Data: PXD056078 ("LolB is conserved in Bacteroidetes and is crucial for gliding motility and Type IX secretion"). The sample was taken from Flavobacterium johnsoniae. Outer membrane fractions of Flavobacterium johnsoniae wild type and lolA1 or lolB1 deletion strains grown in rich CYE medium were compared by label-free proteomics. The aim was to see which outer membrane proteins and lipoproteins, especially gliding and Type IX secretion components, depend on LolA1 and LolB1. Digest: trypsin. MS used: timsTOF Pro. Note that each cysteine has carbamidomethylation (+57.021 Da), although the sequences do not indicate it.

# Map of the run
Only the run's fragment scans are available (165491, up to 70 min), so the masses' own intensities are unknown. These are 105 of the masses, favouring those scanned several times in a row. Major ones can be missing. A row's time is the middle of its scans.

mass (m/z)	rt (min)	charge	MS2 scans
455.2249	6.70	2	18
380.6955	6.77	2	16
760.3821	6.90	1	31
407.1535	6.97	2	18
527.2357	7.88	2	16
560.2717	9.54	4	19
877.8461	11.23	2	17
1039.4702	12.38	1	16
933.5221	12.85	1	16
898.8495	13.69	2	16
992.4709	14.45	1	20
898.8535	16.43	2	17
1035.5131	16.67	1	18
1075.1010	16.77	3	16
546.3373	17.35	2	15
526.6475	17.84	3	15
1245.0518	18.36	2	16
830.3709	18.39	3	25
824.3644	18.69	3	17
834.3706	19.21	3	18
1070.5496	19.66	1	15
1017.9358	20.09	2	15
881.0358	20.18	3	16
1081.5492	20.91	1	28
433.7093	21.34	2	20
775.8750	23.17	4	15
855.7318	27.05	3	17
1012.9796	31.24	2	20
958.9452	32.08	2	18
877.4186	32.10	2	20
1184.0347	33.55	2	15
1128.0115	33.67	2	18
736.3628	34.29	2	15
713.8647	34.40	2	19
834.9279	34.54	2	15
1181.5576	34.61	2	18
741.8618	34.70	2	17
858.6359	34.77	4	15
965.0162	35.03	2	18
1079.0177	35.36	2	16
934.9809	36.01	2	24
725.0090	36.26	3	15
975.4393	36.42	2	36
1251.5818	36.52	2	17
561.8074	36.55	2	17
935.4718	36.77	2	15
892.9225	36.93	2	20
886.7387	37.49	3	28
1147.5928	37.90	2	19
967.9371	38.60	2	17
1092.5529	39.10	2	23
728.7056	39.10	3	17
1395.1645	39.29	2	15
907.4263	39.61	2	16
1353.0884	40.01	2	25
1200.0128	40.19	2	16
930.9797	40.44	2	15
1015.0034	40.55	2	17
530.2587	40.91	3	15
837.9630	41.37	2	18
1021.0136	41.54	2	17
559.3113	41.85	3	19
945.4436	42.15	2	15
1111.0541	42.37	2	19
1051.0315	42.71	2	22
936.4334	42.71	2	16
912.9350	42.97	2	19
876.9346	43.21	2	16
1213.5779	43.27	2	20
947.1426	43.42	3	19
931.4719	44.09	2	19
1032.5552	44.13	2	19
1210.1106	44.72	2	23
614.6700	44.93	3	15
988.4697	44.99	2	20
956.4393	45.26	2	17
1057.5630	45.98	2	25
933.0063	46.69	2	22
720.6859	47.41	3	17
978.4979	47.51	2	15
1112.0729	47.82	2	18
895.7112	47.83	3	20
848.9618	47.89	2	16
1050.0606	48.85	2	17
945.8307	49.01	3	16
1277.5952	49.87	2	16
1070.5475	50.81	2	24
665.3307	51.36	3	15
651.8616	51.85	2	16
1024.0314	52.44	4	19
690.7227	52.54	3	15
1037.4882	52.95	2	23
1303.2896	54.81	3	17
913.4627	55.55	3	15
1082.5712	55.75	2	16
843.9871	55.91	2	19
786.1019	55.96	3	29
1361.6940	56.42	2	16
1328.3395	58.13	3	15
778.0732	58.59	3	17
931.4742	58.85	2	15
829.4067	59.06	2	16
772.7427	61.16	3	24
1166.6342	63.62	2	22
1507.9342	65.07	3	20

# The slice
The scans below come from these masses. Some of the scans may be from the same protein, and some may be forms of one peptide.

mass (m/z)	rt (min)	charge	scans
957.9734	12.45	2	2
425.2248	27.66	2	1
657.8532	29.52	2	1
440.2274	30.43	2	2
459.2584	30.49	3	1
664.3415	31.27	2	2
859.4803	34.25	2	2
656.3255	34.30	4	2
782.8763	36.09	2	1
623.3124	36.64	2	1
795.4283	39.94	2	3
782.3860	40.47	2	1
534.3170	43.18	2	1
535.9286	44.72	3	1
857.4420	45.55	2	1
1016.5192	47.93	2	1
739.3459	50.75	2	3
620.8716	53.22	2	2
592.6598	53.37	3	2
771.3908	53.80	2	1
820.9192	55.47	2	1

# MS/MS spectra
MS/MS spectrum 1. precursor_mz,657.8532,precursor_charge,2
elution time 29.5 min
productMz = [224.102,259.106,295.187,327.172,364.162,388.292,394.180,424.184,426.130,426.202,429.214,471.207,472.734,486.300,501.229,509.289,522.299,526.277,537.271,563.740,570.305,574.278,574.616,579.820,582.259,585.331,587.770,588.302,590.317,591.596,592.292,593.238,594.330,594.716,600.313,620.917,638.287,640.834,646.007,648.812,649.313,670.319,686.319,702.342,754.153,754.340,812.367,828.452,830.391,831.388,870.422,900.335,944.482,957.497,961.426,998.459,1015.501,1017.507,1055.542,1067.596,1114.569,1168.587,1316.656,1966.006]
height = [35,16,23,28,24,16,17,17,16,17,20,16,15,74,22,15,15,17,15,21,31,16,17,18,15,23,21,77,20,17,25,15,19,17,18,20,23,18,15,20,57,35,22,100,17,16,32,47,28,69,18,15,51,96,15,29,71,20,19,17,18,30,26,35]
Suggested sequence: SLVALENPETNK (near certain, 99%)
Source protein: Two component transcriptional regulator, LytTR family (SAMN05444388_102203, A0A1M5IQ66)
Assignments: 588.30 = y5+, 702.34 = y6+ +N, 831.39 = y7+ +E, 944.48 = y8+ +L, 472.73 = y8++, 1015.50 = y9+ +A, 1114.57 = y10+ +V, 1168.59 = b11+, 998.46 = y9-NH3+

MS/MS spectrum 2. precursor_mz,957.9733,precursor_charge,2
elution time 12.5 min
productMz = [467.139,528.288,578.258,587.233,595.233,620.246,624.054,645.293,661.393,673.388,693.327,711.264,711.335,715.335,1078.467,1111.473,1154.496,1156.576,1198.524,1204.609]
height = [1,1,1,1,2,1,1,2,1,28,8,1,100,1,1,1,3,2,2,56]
Suggested sequence: unknown

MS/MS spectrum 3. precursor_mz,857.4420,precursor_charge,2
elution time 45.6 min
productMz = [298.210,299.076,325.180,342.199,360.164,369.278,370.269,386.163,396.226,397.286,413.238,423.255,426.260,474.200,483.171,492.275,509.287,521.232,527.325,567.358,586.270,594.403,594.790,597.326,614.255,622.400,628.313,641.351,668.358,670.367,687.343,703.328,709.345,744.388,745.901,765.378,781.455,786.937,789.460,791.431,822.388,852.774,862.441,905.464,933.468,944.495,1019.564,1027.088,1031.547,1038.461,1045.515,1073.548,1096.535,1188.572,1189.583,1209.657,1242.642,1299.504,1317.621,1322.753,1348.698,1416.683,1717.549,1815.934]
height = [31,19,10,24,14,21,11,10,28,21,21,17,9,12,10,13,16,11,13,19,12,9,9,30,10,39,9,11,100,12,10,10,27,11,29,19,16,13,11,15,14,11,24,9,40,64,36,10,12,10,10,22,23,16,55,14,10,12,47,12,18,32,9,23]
Suggested sequence: IAIVEDEYLASSYLK (very likely, 90%)
Source protein: Two component transcriptional regulator, LytTR family (SAMN05444388_102203, A0A1M5IQ66)
Assignments: 423.26 = y3+ +YLK, 597.33 = y5+ +SS, 668.36 = y6+ +A, 781.46 = y7+ +L, 944.50 = y8+ +Y, 1073.55 = y9+ +E, 1188.57 = y10+ +D, 594.79 = y10++, 1317.62 = y11+ +E, 1416.68 = y12+ +V, 765.38 = y13++ +I, 298.21 = b3+ +IAI, 397.29 = b4+ +V, 641.35 = b6+ +ED, 933.47 = b8+ +EY, 492.28 = y4-H2O+, 586.27 = y10-NH3++, 342.20 = int. IVE, 413.24 = int. AIVE

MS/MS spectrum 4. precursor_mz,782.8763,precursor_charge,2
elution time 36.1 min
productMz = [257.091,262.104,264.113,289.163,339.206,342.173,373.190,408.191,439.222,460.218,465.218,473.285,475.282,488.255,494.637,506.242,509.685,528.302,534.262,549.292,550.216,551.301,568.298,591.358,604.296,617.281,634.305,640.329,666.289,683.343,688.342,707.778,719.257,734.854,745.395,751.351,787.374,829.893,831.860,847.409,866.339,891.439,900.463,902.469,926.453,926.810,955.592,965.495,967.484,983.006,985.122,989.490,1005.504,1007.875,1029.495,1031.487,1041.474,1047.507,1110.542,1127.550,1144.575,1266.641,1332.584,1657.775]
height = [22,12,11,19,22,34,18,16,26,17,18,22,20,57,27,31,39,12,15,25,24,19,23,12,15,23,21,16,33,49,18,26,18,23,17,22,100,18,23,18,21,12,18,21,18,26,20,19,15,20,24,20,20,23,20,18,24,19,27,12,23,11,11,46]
Suggested sequence: AEIGYMLSPDFHGK (very likely, 90%)
Source protein: Ribosomal-protein-alanine N-acetyltransferase (SAMN05444388_104140, A0A1M5MDK7)
Assignments: 488.26 = y4+, 787.37 = y7+ +SPD, 900.46 = y8+ +L, 1031.49 = y9+ +M, 534.26 = b5+, 617.28 = y11-H2O++, 847.41 = b8-H2O+

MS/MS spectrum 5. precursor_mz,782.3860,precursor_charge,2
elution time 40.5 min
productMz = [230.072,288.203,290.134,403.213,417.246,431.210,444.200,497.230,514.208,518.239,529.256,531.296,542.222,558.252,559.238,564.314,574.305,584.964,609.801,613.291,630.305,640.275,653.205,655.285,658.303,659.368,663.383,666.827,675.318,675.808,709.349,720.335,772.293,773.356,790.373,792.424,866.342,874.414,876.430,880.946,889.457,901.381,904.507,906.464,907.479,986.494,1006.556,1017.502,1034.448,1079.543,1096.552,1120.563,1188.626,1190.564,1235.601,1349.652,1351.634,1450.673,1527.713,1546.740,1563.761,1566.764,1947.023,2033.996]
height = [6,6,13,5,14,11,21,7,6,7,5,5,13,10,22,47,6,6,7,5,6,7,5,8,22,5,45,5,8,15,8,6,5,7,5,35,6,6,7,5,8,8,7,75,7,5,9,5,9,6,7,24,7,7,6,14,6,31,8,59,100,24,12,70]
Suggested sequence: ITNDDVNEVFELR (near certain, 99%)
Source protein: Ribosomal-protein-alanine N-acetyltransferase (SAMN05444388_104140, A0A1M5MDK7)
Assignments: 288.20 = y2+ +LR, 417.25 = y3+ +E, 564.31 = y4+ +F, 663.38 = y5+ +V, 792.42 = y6+ +E, 906.46 = y7+ +N, 1120.56 = y9+ +DV, 1235.60 = y10+ +D, 1349.65 = y11+ +N, 675.32 = y11++, 1450.67 = y12+ +T, 444.20 = b4+, 559.24 = b5+ +D, 658.30 = b6+ +V, 901.38 = b8+ +NE, 889.46 = y7-NH3+, 630.31 = a6+, 1563.76 = parent+

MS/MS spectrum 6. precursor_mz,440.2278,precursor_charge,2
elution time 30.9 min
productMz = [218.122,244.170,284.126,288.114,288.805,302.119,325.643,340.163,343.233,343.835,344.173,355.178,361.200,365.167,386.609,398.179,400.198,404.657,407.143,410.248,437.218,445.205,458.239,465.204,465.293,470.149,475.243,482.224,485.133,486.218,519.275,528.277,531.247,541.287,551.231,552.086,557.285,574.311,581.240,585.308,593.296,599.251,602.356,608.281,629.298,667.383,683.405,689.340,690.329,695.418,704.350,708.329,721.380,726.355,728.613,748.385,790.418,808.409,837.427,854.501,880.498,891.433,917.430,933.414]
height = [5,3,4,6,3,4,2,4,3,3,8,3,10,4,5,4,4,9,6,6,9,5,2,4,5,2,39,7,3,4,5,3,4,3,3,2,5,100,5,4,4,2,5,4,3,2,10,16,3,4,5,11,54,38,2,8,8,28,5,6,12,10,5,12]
Suggested sequence: ASFVNWR (near certain, 99%)
Source protein: Pyridoxal-dependent decarboxylase (Fjoh_1514, A5FJS8)
Assignments: 361.20 = y2+ +WR, 475.24 = y3+ +N, 574.31 = y4+ +V, 721.38 = y5+ +F, 808.41 = y6+ +S, 344.17 = y2-NH3+, 557.29 = y4-NH3+, 704.35 = y5-NH3+, 400.20 = int. VNW

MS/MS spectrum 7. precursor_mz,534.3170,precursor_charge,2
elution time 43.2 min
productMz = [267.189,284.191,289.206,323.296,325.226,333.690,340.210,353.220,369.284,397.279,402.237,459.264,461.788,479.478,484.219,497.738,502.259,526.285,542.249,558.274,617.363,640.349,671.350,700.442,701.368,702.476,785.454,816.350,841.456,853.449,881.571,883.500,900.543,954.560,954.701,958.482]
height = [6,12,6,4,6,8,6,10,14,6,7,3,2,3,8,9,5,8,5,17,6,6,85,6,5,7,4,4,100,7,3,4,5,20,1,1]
Suggested sequence: LLGIIGYYR (very likely, 90%)
Source protein: Ribosomal-protein-alanine N-acetyltransferase (SAMN05444388_104140, A0A1M5MDK7)
Assignments: 558.27 = y4+, 671.35 = y5+ +I, 841.46 = y7+ +GI, 397.28 = b4+, 484.22 = y3-NH3+, 369.28 = a4+

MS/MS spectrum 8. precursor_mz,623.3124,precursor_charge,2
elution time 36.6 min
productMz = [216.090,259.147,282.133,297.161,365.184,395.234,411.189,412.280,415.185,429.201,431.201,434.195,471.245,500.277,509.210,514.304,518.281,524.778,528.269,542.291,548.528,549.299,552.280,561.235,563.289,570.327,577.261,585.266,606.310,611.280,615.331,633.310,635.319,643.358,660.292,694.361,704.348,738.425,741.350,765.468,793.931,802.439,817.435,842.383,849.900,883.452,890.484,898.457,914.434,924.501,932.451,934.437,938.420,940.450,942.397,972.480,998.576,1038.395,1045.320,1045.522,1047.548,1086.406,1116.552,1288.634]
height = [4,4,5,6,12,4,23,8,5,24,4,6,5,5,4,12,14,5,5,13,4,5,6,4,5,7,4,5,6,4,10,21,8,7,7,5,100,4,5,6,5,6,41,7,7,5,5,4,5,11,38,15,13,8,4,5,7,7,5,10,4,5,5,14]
Suggested sequence: EALDIADLEEK (near certain, 99%)
Source protein: Pyridoxal-dependent decarboxylase (Fjoh_1514, A5FJS8)
Assignments: 518.28 = y4+, 633.31 = y5+ +D, 704.35 = y6+ +A, 817.44 = y7+ +I, 932.45 = y8+ +D, 1045.52 = y9+ +L, 429.20 = b4+, 542.29 = b5+ +I, 500.28 = y4-H2O+, 914.43 = y8-H2O+, 411.19 = b4-H2O+, 415.19 = int. DIAD

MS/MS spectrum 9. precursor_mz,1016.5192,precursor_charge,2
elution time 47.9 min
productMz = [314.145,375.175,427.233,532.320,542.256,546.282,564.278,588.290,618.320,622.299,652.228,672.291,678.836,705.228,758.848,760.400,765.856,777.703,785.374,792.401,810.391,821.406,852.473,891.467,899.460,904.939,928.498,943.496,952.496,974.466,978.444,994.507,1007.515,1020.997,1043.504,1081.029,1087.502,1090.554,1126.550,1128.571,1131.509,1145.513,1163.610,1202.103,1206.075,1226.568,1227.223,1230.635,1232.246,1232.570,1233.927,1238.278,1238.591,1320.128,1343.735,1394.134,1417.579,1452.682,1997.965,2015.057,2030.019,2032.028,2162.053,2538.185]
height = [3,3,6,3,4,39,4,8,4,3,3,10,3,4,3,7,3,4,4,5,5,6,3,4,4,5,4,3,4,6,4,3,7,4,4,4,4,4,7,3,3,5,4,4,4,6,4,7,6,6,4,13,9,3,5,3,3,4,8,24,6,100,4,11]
Suggested sequence: QQGIDFLNNLETIPTSNK (very likely, 90%)
Source protein: Pyridoxal-dependent decarboxylase (Fjoh_1514, A5FJS8)
Assignments: 546.28 = y5+, 1230.64 = y11+, 1343.74 = y12+ +L, 952.50 = y17++, 314.15 = b3+ +QQG, 427.23 = b4+ +I, 542.26 = b5+ +D, 943.50 = y17-H2O++, 672.29 = b6-NH3+, 785.37 = b7-NH3+, 1126.55 = b10-NH3+, 1007.52 = parent-H2O++, 2032.03 = parent+

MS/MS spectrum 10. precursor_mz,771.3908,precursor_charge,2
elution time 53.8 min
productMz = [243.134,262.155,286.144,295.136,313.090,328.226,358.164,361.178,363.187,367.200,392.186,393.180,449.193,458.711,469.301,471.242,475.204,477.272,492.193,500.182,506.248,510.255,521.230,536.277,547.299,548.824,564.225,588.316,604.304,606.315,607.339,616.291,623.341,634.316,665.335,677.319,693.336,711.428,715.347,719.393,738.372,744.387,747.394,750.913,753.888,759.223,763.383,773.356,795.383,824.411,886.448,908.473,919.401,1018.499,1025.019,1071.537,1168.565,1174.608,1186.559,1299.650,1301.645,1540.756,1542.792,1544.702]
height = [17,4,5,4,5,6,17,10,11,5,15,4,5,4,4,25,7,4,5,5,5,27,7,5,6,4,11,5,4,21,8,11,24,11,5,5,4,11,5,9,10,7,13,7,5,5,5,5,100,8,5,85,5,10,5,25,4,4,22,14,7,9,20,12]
Suggested sequence: IELDYLGDIFESK (near certain, 99%)
Source protein: Uncharacterized protein (Fjoh_4277, A5FBX6)
Assignments: 363.19 = y3+ +ESK, 510.26 = y4+ +F, 623.34 = y5+ +I, 738.37 = y6+ +D, 795.38 = y7+ +G, 908.47 = y8+ +L, 1071.54 = y9+ +Y, 536.28 = y9++, 1186.56 = y10+ +D, 1299.65 = y11+ +L, 243.13 = b2+ +IE, 471.24 = b4+ +LD, 634.32 = b5+ +Y, 747.39 = b6+ +L, 606.32 = y5-NH3+, 361.18 = y6-NH3++, 1168.57 = y10-H2O+, 616.29 = b5-H2O+, 328.23 = a3+, 719.39 = a6+, 358.16 = int. ELD

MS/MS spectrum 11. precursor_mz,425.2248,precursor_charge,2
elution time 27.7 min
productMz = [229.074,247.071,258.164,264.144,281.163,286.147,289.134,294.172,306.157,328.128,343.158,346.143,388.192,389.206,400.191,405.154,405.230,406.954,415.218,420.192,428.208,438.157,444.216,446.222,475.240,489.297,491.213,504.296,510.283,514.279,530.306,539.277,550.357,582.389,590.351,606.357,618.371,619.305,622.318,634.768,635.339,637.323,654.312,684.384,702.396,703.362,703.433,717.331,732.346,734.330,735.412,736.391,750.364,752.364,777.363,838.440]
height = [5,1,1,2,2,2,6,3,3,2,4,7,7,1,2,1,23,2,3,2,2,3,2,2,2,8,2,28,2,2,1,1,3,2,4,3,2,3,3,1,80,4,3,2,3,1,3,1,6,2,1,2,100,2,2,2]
Suggested sequence: VDMVVMR (very likely, 90%)
Source protein: Aspartate carbamoyltransferase catalytic subunit (pyrB, A5FB79)
Assignments: 306.16 = y2+ +MR, 405.23 = y3+ +V, 504.30 = y4+ +V, 635.34 = y5+ +M, 750.36 = y6+ +D, 346.14 = b3+ +VDM, 289.13 = y2-NH3+, 732.35 = y6-H2O+, 328.13 = b3-H2O+

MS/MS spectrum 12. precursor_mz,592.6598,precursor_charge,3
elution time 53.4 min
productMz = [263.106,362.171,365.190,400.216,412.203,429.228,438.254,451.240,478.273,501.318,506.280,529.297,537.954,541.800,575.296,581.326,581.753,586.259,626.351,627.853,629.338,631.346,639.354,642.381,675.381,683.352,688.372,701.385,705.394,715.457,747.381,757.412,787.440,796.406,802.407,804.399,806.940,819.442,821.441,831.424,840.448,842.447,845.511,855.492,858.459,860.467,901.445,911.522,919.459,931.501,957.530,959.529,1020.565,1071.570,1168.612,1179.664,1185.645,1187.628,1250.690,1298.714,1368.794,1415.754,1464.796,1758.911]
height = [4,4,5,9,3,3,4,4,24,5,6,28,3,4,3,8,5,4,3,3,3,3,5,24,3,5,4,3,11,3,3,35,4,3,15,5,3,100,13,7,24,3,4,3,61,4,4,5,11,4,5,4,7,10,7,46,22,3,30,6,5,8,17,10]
Suggested sequence: KGETLIDTVNNILSMK (near certain, 99%)
Source protein: Aspartate carbamoyltransferase catalytic subunit (pyrB, A5FB79)
Assignments: 365.19 = y3+ +SMK, 478.27 = y4+ +L, 705.39 = y6+ +NI, 819.44 = y7+ +N, 529.30 = b5+, 642.38 = b6+ +I, 757.41 = b7+ +D, 858.46 = b8+ +T, 957.53 = b9+ +V, 1071.57 = b10+ +N, 1298.71 = b12+ +NI, 688.37 = y6-NH3+, 802.41 = y7-NH3+, 451.24 = y8-NH3++, 840.45 = b8-H2O+

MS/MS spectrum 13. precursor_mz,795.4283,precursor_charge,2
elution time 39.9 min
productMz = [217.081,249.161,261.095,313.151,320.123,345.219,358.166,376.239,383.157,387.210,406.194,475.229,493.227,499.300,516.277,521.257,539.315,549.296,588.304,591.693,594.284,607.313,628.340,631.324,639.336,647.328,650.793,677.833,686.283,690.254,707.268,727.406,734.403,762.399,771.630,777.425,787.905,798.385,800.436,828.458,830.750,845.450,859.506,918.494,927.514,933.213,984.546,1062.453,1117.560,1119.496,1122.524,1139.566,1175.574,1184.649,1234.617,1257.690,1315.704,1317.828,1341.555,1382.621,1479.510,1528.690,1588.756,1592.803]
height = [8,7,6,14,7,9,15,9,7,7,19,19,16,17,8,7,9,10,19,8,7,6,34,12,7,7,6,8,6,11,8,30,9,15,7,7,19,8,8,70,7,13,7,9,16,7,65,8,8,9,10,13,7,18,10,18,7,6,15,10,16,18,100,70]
Suggested sequence: YIESLGVTVEPNLR (near certain, 99%)
Source protein: Aspartate carbamoyltransferase catalytic subunit (pyrB, A5FB79)
Assignments: 499.30 = y4+, 628.34 = y5+ +E, 727.41 = y6+ +V, 828.46 = y7+ +T, 927.51 = y8+ +V, 984.55 = y9+ +G, 1184.65 = y11+ +SL, 406.19 = b3+ +YIE, 493.23 = b4+ +S, 762.40 = b7+ +LGV, 588.30 = b5-H2O+, 845.45 = b8-H2O+, 249.16 = a2+, 734.40 = a7+

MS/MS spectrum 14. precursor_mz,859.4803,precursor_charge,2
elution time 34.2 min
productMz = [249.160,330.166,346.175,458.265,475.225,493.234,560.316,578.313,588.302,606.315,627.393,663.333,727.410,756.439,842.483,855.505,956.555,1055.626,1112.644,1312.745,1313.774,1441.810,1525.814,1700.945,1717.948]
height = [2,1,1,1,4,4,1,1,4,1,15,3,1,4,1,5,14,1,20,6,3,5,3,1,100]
Against scan 13, the neutral mass is about 128.10 Da heavier. Recurring here: scan 13's b4+. Moved by the same mass: scan 13's y4+ to 627.39 (y5+ here), y5+ to 756.44 (y6+ here), y6+ to 855.51 (y7+ here), y7+ to 956.56 (y8+ here), y8+ to 1055.63 (y9+ here).
Suggested sequence: YIESLGVTVEPNLRK (near certain, 99%)
Source protein: Aspartate carbamoyltransferase catalytic subunit (pyrB, A5FB79)
Assignments: 627.39 = y5+, 756.44 = y6+ +E, 855.51 = y7+ +V, 956.56 = y8+ +T, 1055.63 = y9+ +V, 1112.64 = y10+ +G, 1312.75 = y12+ +SL, 1441.81 = y13+ +E, 493.23 = b4+, 606.32 = b5+ +L, 663.33 = b6+ +G, 475.23 = b4-H2O+, 588.30 = b5-H2O+, 249.16 = a2+, 1717.95 = parent+, 330.17 = int. IES

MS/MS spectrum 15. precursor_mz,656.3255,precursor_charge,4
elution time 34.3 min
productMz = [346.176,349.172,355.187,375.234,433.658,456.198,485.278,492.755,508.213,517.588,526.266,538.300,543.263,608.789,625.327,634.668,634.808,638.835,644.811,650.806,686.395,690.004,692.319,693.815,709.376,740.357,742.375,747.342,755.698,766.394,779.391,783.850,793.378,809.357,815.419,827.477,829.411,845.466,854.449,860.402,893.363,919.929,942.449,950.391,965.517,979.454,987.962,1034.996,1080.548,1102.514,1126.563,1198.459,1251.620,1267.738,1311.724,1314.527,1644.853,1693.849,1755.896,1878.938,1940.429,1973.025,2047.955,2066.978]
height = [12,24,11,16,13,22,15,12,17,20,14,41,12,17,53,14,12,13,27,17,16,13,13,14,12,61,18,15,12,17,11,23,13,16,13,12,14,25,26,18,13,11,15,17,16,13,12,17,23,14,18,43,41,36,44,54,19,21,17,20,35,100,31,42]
Suggested sequence: ASIVNAGDGAHEHPTQALLDSYSIR (very likely, 90%)
Source protein: Aspartate carbamoyltransferase catalytic subunit (pyrB, A5FB79)
Assignments: 375.23 = y3+ +SIR, 538.30 = y4+ +Y, 625.33 = y5+ +S, 740.36 = y6+ +D, 815.42 = y14++, 2066.98 = y19+, 485.28 = b5+, 793.38 = b16++, 742.38 = y13-NH3++

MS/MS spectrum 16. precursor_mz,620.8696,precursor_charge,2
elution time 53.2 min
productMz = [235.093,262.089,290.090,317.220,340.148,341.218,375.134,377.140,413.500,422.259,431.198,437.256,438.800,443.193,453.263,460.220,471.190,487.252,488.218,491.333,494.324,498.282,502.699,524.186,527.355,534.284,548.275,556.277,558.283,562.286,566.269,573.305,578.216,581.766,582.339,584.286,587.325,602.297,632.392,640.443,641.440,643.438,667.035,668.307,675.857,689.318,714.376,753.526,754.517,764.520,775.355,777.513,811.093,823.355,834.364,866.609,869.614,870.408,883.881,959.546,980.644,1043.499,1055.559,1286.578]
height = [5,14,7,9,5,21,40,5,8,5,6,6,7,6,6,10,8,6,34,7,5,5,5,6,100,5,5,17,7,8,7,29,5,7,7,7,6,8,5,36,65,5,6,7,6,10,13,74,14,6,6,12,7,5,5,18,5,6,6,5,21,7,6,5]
Suggested sequence: MENLIIPLLGK (near certain, 99%)
Source protein: Uncharacterized protein (Fjoh_4277, A5FBX6)
Assignments: 317.22 = y3+ +LGK, 527.36 = y5+ +PL, 640.44 = y6+ +I, 753.53 = y7+ +I, 866.61 = y8+ +L, 980.64 = y9+ +N, 375.13 = b3+ +MEN, 488.22 = b4+ +L, 714.38 = b6+ +II, 471.19 = b4-NH3+, 460.22 = a4+, 341.22 = int. NLI

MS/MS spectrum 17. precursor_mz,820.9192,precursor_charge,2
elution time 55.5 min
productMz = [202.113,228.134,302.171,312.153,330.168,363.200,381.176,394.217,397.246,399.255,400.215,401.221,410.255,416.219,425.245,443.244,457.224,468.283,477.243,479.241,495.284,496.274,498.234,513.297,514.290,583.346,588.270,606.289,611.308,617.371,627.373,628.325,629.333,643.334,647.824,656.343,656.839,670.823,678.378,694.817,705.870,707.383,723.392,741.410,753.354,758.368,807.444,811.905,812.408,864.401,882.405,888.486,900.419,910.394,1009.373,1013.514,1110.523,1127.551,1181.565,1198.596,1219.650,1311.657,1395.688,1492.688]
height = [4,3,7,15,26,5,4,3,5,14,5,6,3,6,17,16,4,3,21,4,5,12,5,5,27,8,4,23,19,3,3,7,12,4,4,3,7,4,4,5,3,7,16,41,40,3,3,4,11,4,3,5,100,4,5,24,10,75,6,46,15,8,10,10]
Suggested sequence: DITIANIFFENSTR (near certain, 99%)
Source protein: Aspartate carbamoyltransferase catalytic subunit (pyrB, A5FB79)
Assignments: 363.20 = y3+ +STR, 477.24 = y4+ +N, 606.29 = y5+ +E, 753.35 = y6+ +F, 900.42 = y7+ +F, 1013.51 = y8+ +I, 1127.55 = y9+ +N, 1198.60 = y10+ +A, 1311.66 = y11+ +I, 656.34 = y11++, 330.17 = b3+ +DIT, 443.24 = b4+ +I, 514.29 = b5+ +A, 628.33 = b6+ +N, 741.41 = b7+ +I, 888.49 = b8+ +F, 588.27 = y5-H2O+, 882.41 = y7-H2O+, 1110.52 = y9-NH3+, 1181.57 = y10-NH3+, 647.82 = y11-NH3++, 1395.69 = y12-NH3+, 312.15 = b3-H2O+, 425.25 = b4-H2O+, 496.27 = b5-H2O+, 611.31 = b6-NH3+, 723.39 = b7-H2O+, 302.17 = a3+, 811.91 = parent-H2O++, 812.41 = parent-NH3++, 228.13 = int. NI

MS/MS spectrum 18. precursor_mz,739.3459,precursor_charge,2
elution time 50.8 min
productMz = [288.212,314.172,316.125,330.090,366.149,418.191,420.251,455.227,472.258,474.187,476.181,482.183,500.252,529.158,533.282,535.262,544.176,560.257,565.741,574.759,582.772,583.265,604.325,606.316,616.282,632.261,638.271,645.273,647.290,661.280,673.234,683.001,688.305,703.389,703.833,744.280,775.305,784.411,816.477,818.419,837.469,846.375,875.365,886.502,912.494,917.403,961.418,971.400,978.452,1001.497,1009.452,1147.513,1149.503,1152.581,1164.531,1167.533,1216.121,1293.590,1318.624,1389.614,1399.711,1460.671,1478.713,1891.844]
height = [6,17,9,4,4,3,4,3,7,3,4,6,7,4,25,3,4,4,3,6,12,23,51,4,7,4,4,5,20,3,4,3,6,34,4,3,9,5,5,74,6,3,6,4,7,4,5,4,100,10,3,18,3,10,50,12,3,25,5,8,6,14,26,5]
Suggested sequence: ALEWCDVANMLR (near certain, 99%)
Source protein: Aspartate carbamoyltransferase catalytic subunit (pyrB, A5FB79)
Assignments: 533.28 = y4+, 604.33 = y5+ +A, 703.39 = y6+ +V, 818.42 = y7+ +D, 978.45 = y8+ +C, 1164.53 = y9+ +W, 582.77 = y9++, 647.29 = y10++ +E, 703.83 = y11++ +L, 314.17 = b3+ +ALE, 500.25 = b4+ +W, 775.31 = b6+ +CD, 961.42 = y8-NH3+, 1147.51 = y9-NH3+, 472.26 = a4+

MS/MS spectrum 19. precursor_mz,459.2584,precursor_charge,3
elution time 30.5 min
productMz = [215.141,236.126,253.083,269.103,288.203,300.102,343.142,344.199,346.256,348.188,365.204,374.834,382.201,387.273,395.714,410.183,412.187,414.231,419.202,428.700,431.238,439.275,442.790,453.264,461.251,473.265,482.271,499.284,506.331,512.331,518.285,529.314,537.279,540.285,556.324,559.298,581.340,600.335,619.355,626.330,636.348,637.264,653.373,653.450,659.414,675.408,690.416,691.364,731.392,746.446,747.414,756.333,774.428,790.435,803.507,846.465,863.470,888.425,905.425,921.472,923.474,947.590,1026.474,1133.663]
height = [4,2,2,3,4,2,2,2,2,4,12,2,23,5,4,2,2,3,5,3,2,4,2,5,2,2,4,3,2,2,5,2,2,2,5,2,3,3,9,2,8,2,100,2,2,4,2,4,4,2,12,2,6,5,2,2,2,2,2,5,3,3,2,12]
Suggested sequence: EIVIMHPGPINR (very likely, 90%)
Source protein: Aspartate carbamoyltransferase catalytic subunit (pyrB, A5FB79)
Assignments: 556.32 = y5+, 653.37 = y6+ +P, 790.44 = y7+ +H, 395.71 = y7++, 921.47 = y8+ +M, 482.27 = y4-NH3+, 636.35 = y6-NH3+, 215.14 = a2+, 344.20 = int. VIM

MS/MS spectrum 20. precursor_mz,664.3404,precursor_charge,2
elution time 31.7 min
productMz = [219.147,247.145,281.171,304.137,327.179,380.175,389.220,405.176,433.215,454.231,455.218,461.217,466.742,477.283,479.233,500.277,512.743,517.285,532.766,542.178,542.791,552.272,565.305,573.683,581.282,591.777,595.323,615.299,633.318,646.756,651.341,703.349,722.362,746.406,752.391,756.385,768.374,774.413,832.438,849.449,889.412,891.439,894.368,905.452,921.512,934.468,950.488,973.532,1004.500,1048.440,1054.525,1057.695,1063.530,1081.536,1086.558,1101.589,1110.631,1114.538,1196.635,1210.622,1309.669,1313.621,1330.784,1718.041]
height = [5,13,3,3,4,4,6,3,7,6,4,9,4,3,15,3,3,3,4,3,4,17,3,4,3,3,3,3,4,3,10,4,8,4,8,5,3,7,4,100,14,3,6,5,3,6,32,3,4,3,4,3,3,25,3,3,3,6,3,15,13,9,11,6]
Suggested sequence: VFMTPTVYQNK (near certain, 99%)
Source protein: Pyridoxal-dependent decarboxylase (Fjoh_1514, A5FJS8)
Assignments: 389.22 = y3+ +QNK, 552.27 = y4+ +Y, 651.34 = y5+ +V, 752.39 = y6+ +T, 849.45 = y7+ +P, 950.49 = y8+ +T, 1081.54 = y9+ +M, 247.15 = b2+ +VF, 479.23 = b4+ +MT, 466.74 = y8-H2O++, 1063.53 = y9-H2O+, 532.77 = y9-NH3++, 461.22 = b4-H2O+, 219.15 = a2+

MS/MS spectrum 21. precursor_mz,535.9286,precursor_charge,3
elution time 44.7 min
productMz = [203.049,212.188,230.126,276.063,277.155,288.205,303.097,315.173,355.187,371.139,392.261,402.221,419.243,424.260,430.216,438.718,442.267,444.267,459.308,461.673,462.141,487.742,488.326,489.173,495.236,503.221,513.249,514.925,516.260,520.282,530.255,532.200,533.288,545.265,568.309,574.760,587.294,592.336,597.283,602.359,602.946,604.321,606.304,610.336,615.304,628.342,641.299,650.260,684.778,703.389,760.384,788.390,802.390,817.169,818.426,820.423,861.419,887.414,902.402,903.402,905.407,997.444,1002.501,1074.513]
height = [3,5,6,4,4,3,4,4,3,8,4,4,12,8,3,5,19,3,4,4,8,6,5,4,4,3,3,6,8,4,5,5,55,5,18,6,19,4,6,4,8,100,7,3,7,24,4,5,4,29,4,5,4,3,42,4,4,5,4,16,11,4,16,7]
Compared with scan 18, the neutral mass is about 128.09 Da heavier. The peaks in common include scan 18's y4+, y5+, y6+ and y7+. Shifted by that mass: that scan's b3+ to 442.27 (b4+ here), b4+ to 628.34 (b5+ here), b6+ to 903.40 (b7+ here).
Suggested sequence: KALEWCDVANMLR (very likely, 90%)
Source protein: Aspartate carbamoyltransferase catalytic subunit (pyrB, A5FB79)
Assignments: 288.21 = y2+ +LR, 419.24 = y3+ +M, 533.29 = y4+ +N, 604.32 = y5+ +A, 703.39 = y6+ +V, 818.43 = y7+ +D, 442.27 = b4+, 628.34 = b5+ +W, 788.39 = b6+ +C, 903.40 = b7+ +D, 402.22 = y3-NH3+, 516.26 = y4-NH3+, 587.29 = y5-NH3+, 424.26 = b4-H2O+, 610.34 = b5-H2O+, 760.38 = a6+, 530.26 = parent-NH3+++, 276.06 = int. CD, 462.14 = int. WCD

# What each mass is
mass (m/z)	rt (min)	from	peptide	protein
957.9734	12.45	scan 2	unknown	-
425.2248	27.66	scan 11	VDMVVMR	pyrB
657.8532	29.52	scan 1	SLVALENPETNK	Two component transcriptional regulator, LytTR family (A0A1M5IQ66)
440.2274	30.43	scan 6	ASFVNWR	Pyridoxal-dependent decarboxylase (A5FJS8)
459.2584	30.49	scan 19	EIVIMHPGPINR	pyrB
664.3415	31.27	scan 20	VFMTPTVYQNK	Pyridoxal-dependent decarboxylase (A5FJS8)
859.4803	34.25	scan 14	YIESLGVTVEPNLRK	pyrB
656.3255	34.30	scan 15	ASIVNAGDGAHEHPTQALLDSYSIR	pyrB
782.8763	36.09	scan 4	AEIGYMLSPDFHGK	Ribosomal-protein-alanine N-acetyltransferase (A0A1M5MDK7)
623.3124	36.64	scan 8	EALDIADLEEK	Pyridoxal-dependent decarboxylase (A5FJS8)
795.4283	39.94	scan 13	YIESLGVTVEPNLR	pyrB
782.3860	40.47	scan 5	ITNDDVNEVFELR	Ribosomal-protein-alanine N-acetyltransferase (A0A1M5MDK7)
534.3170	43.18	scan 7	LLGIIGYYR	Ribosomal-protein-alanine N-acetyltransferase (A0A1M5MDK7)
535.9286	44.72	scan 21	KALEWCDVANMLR	pyrB
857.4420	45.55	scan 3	IAIVEDEYLASSYLK	Two component transcriptional regulator, LytTR family (A0A1M5IQ66)
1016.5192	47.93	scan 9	QQGIDFLNNLETIPTSNK	Pyridoxal-dependent decarboxylase (A5FJS8)
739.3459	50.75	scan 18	ALEWCDVANMLR	pyrB
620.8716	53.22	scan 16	MENLIIPLLGK	Uncharacterized protein (A5FBX6)
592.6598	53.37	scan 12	KGETLIDTVNNILSMK	pyrB
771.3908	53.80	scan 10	IELDYLGDIFESK	Uncharacterized protein (A5FBX6)
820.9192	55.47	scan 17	DITIANIFFENSTR	pyrB

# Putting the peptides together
- Scans 1 and 3: 2 peptides of Two component transcriptional regulator, LytTR family (SAMN05444388_102203, A0A1M5IQ66). These scans cover residues 3-17 and 129-140 of its 254 residues.
- Scans 4, 5 and 7: 3 peptides of Ribosomal-protein-alanine N-acetyltransferase (SAMN05444388_104140, A0A1M5MDK7). These scans cover residues 22-34, 83-91 and 99-112 of its 182 residues.
- Scans 6, 8, 9 and 20: 4 peptides of Pyridoxal-dependent decarboxylase (Fjoh_1514, A5FJS8). These scans cover residues 21-38, 210-220, 426-436 and 441-447 of its 467 residues.
- Scans 10 and 16: 2 peptides of Uncharacterized protein (Fjoh_4277, A5FBX6). These scans cover residues 1-11 and 33-45 of its 305 residues.
- Scans 11, 12, 13, 14, 15, 17, 18, 19 and 21: 9 peptides of Aspartate carbamoyltransferase catalytic subunit (pyrB, A5FB79). These scans cover residues 46-59, 87-109, 125-149, 198-224 and 258-269 of its 308 residues.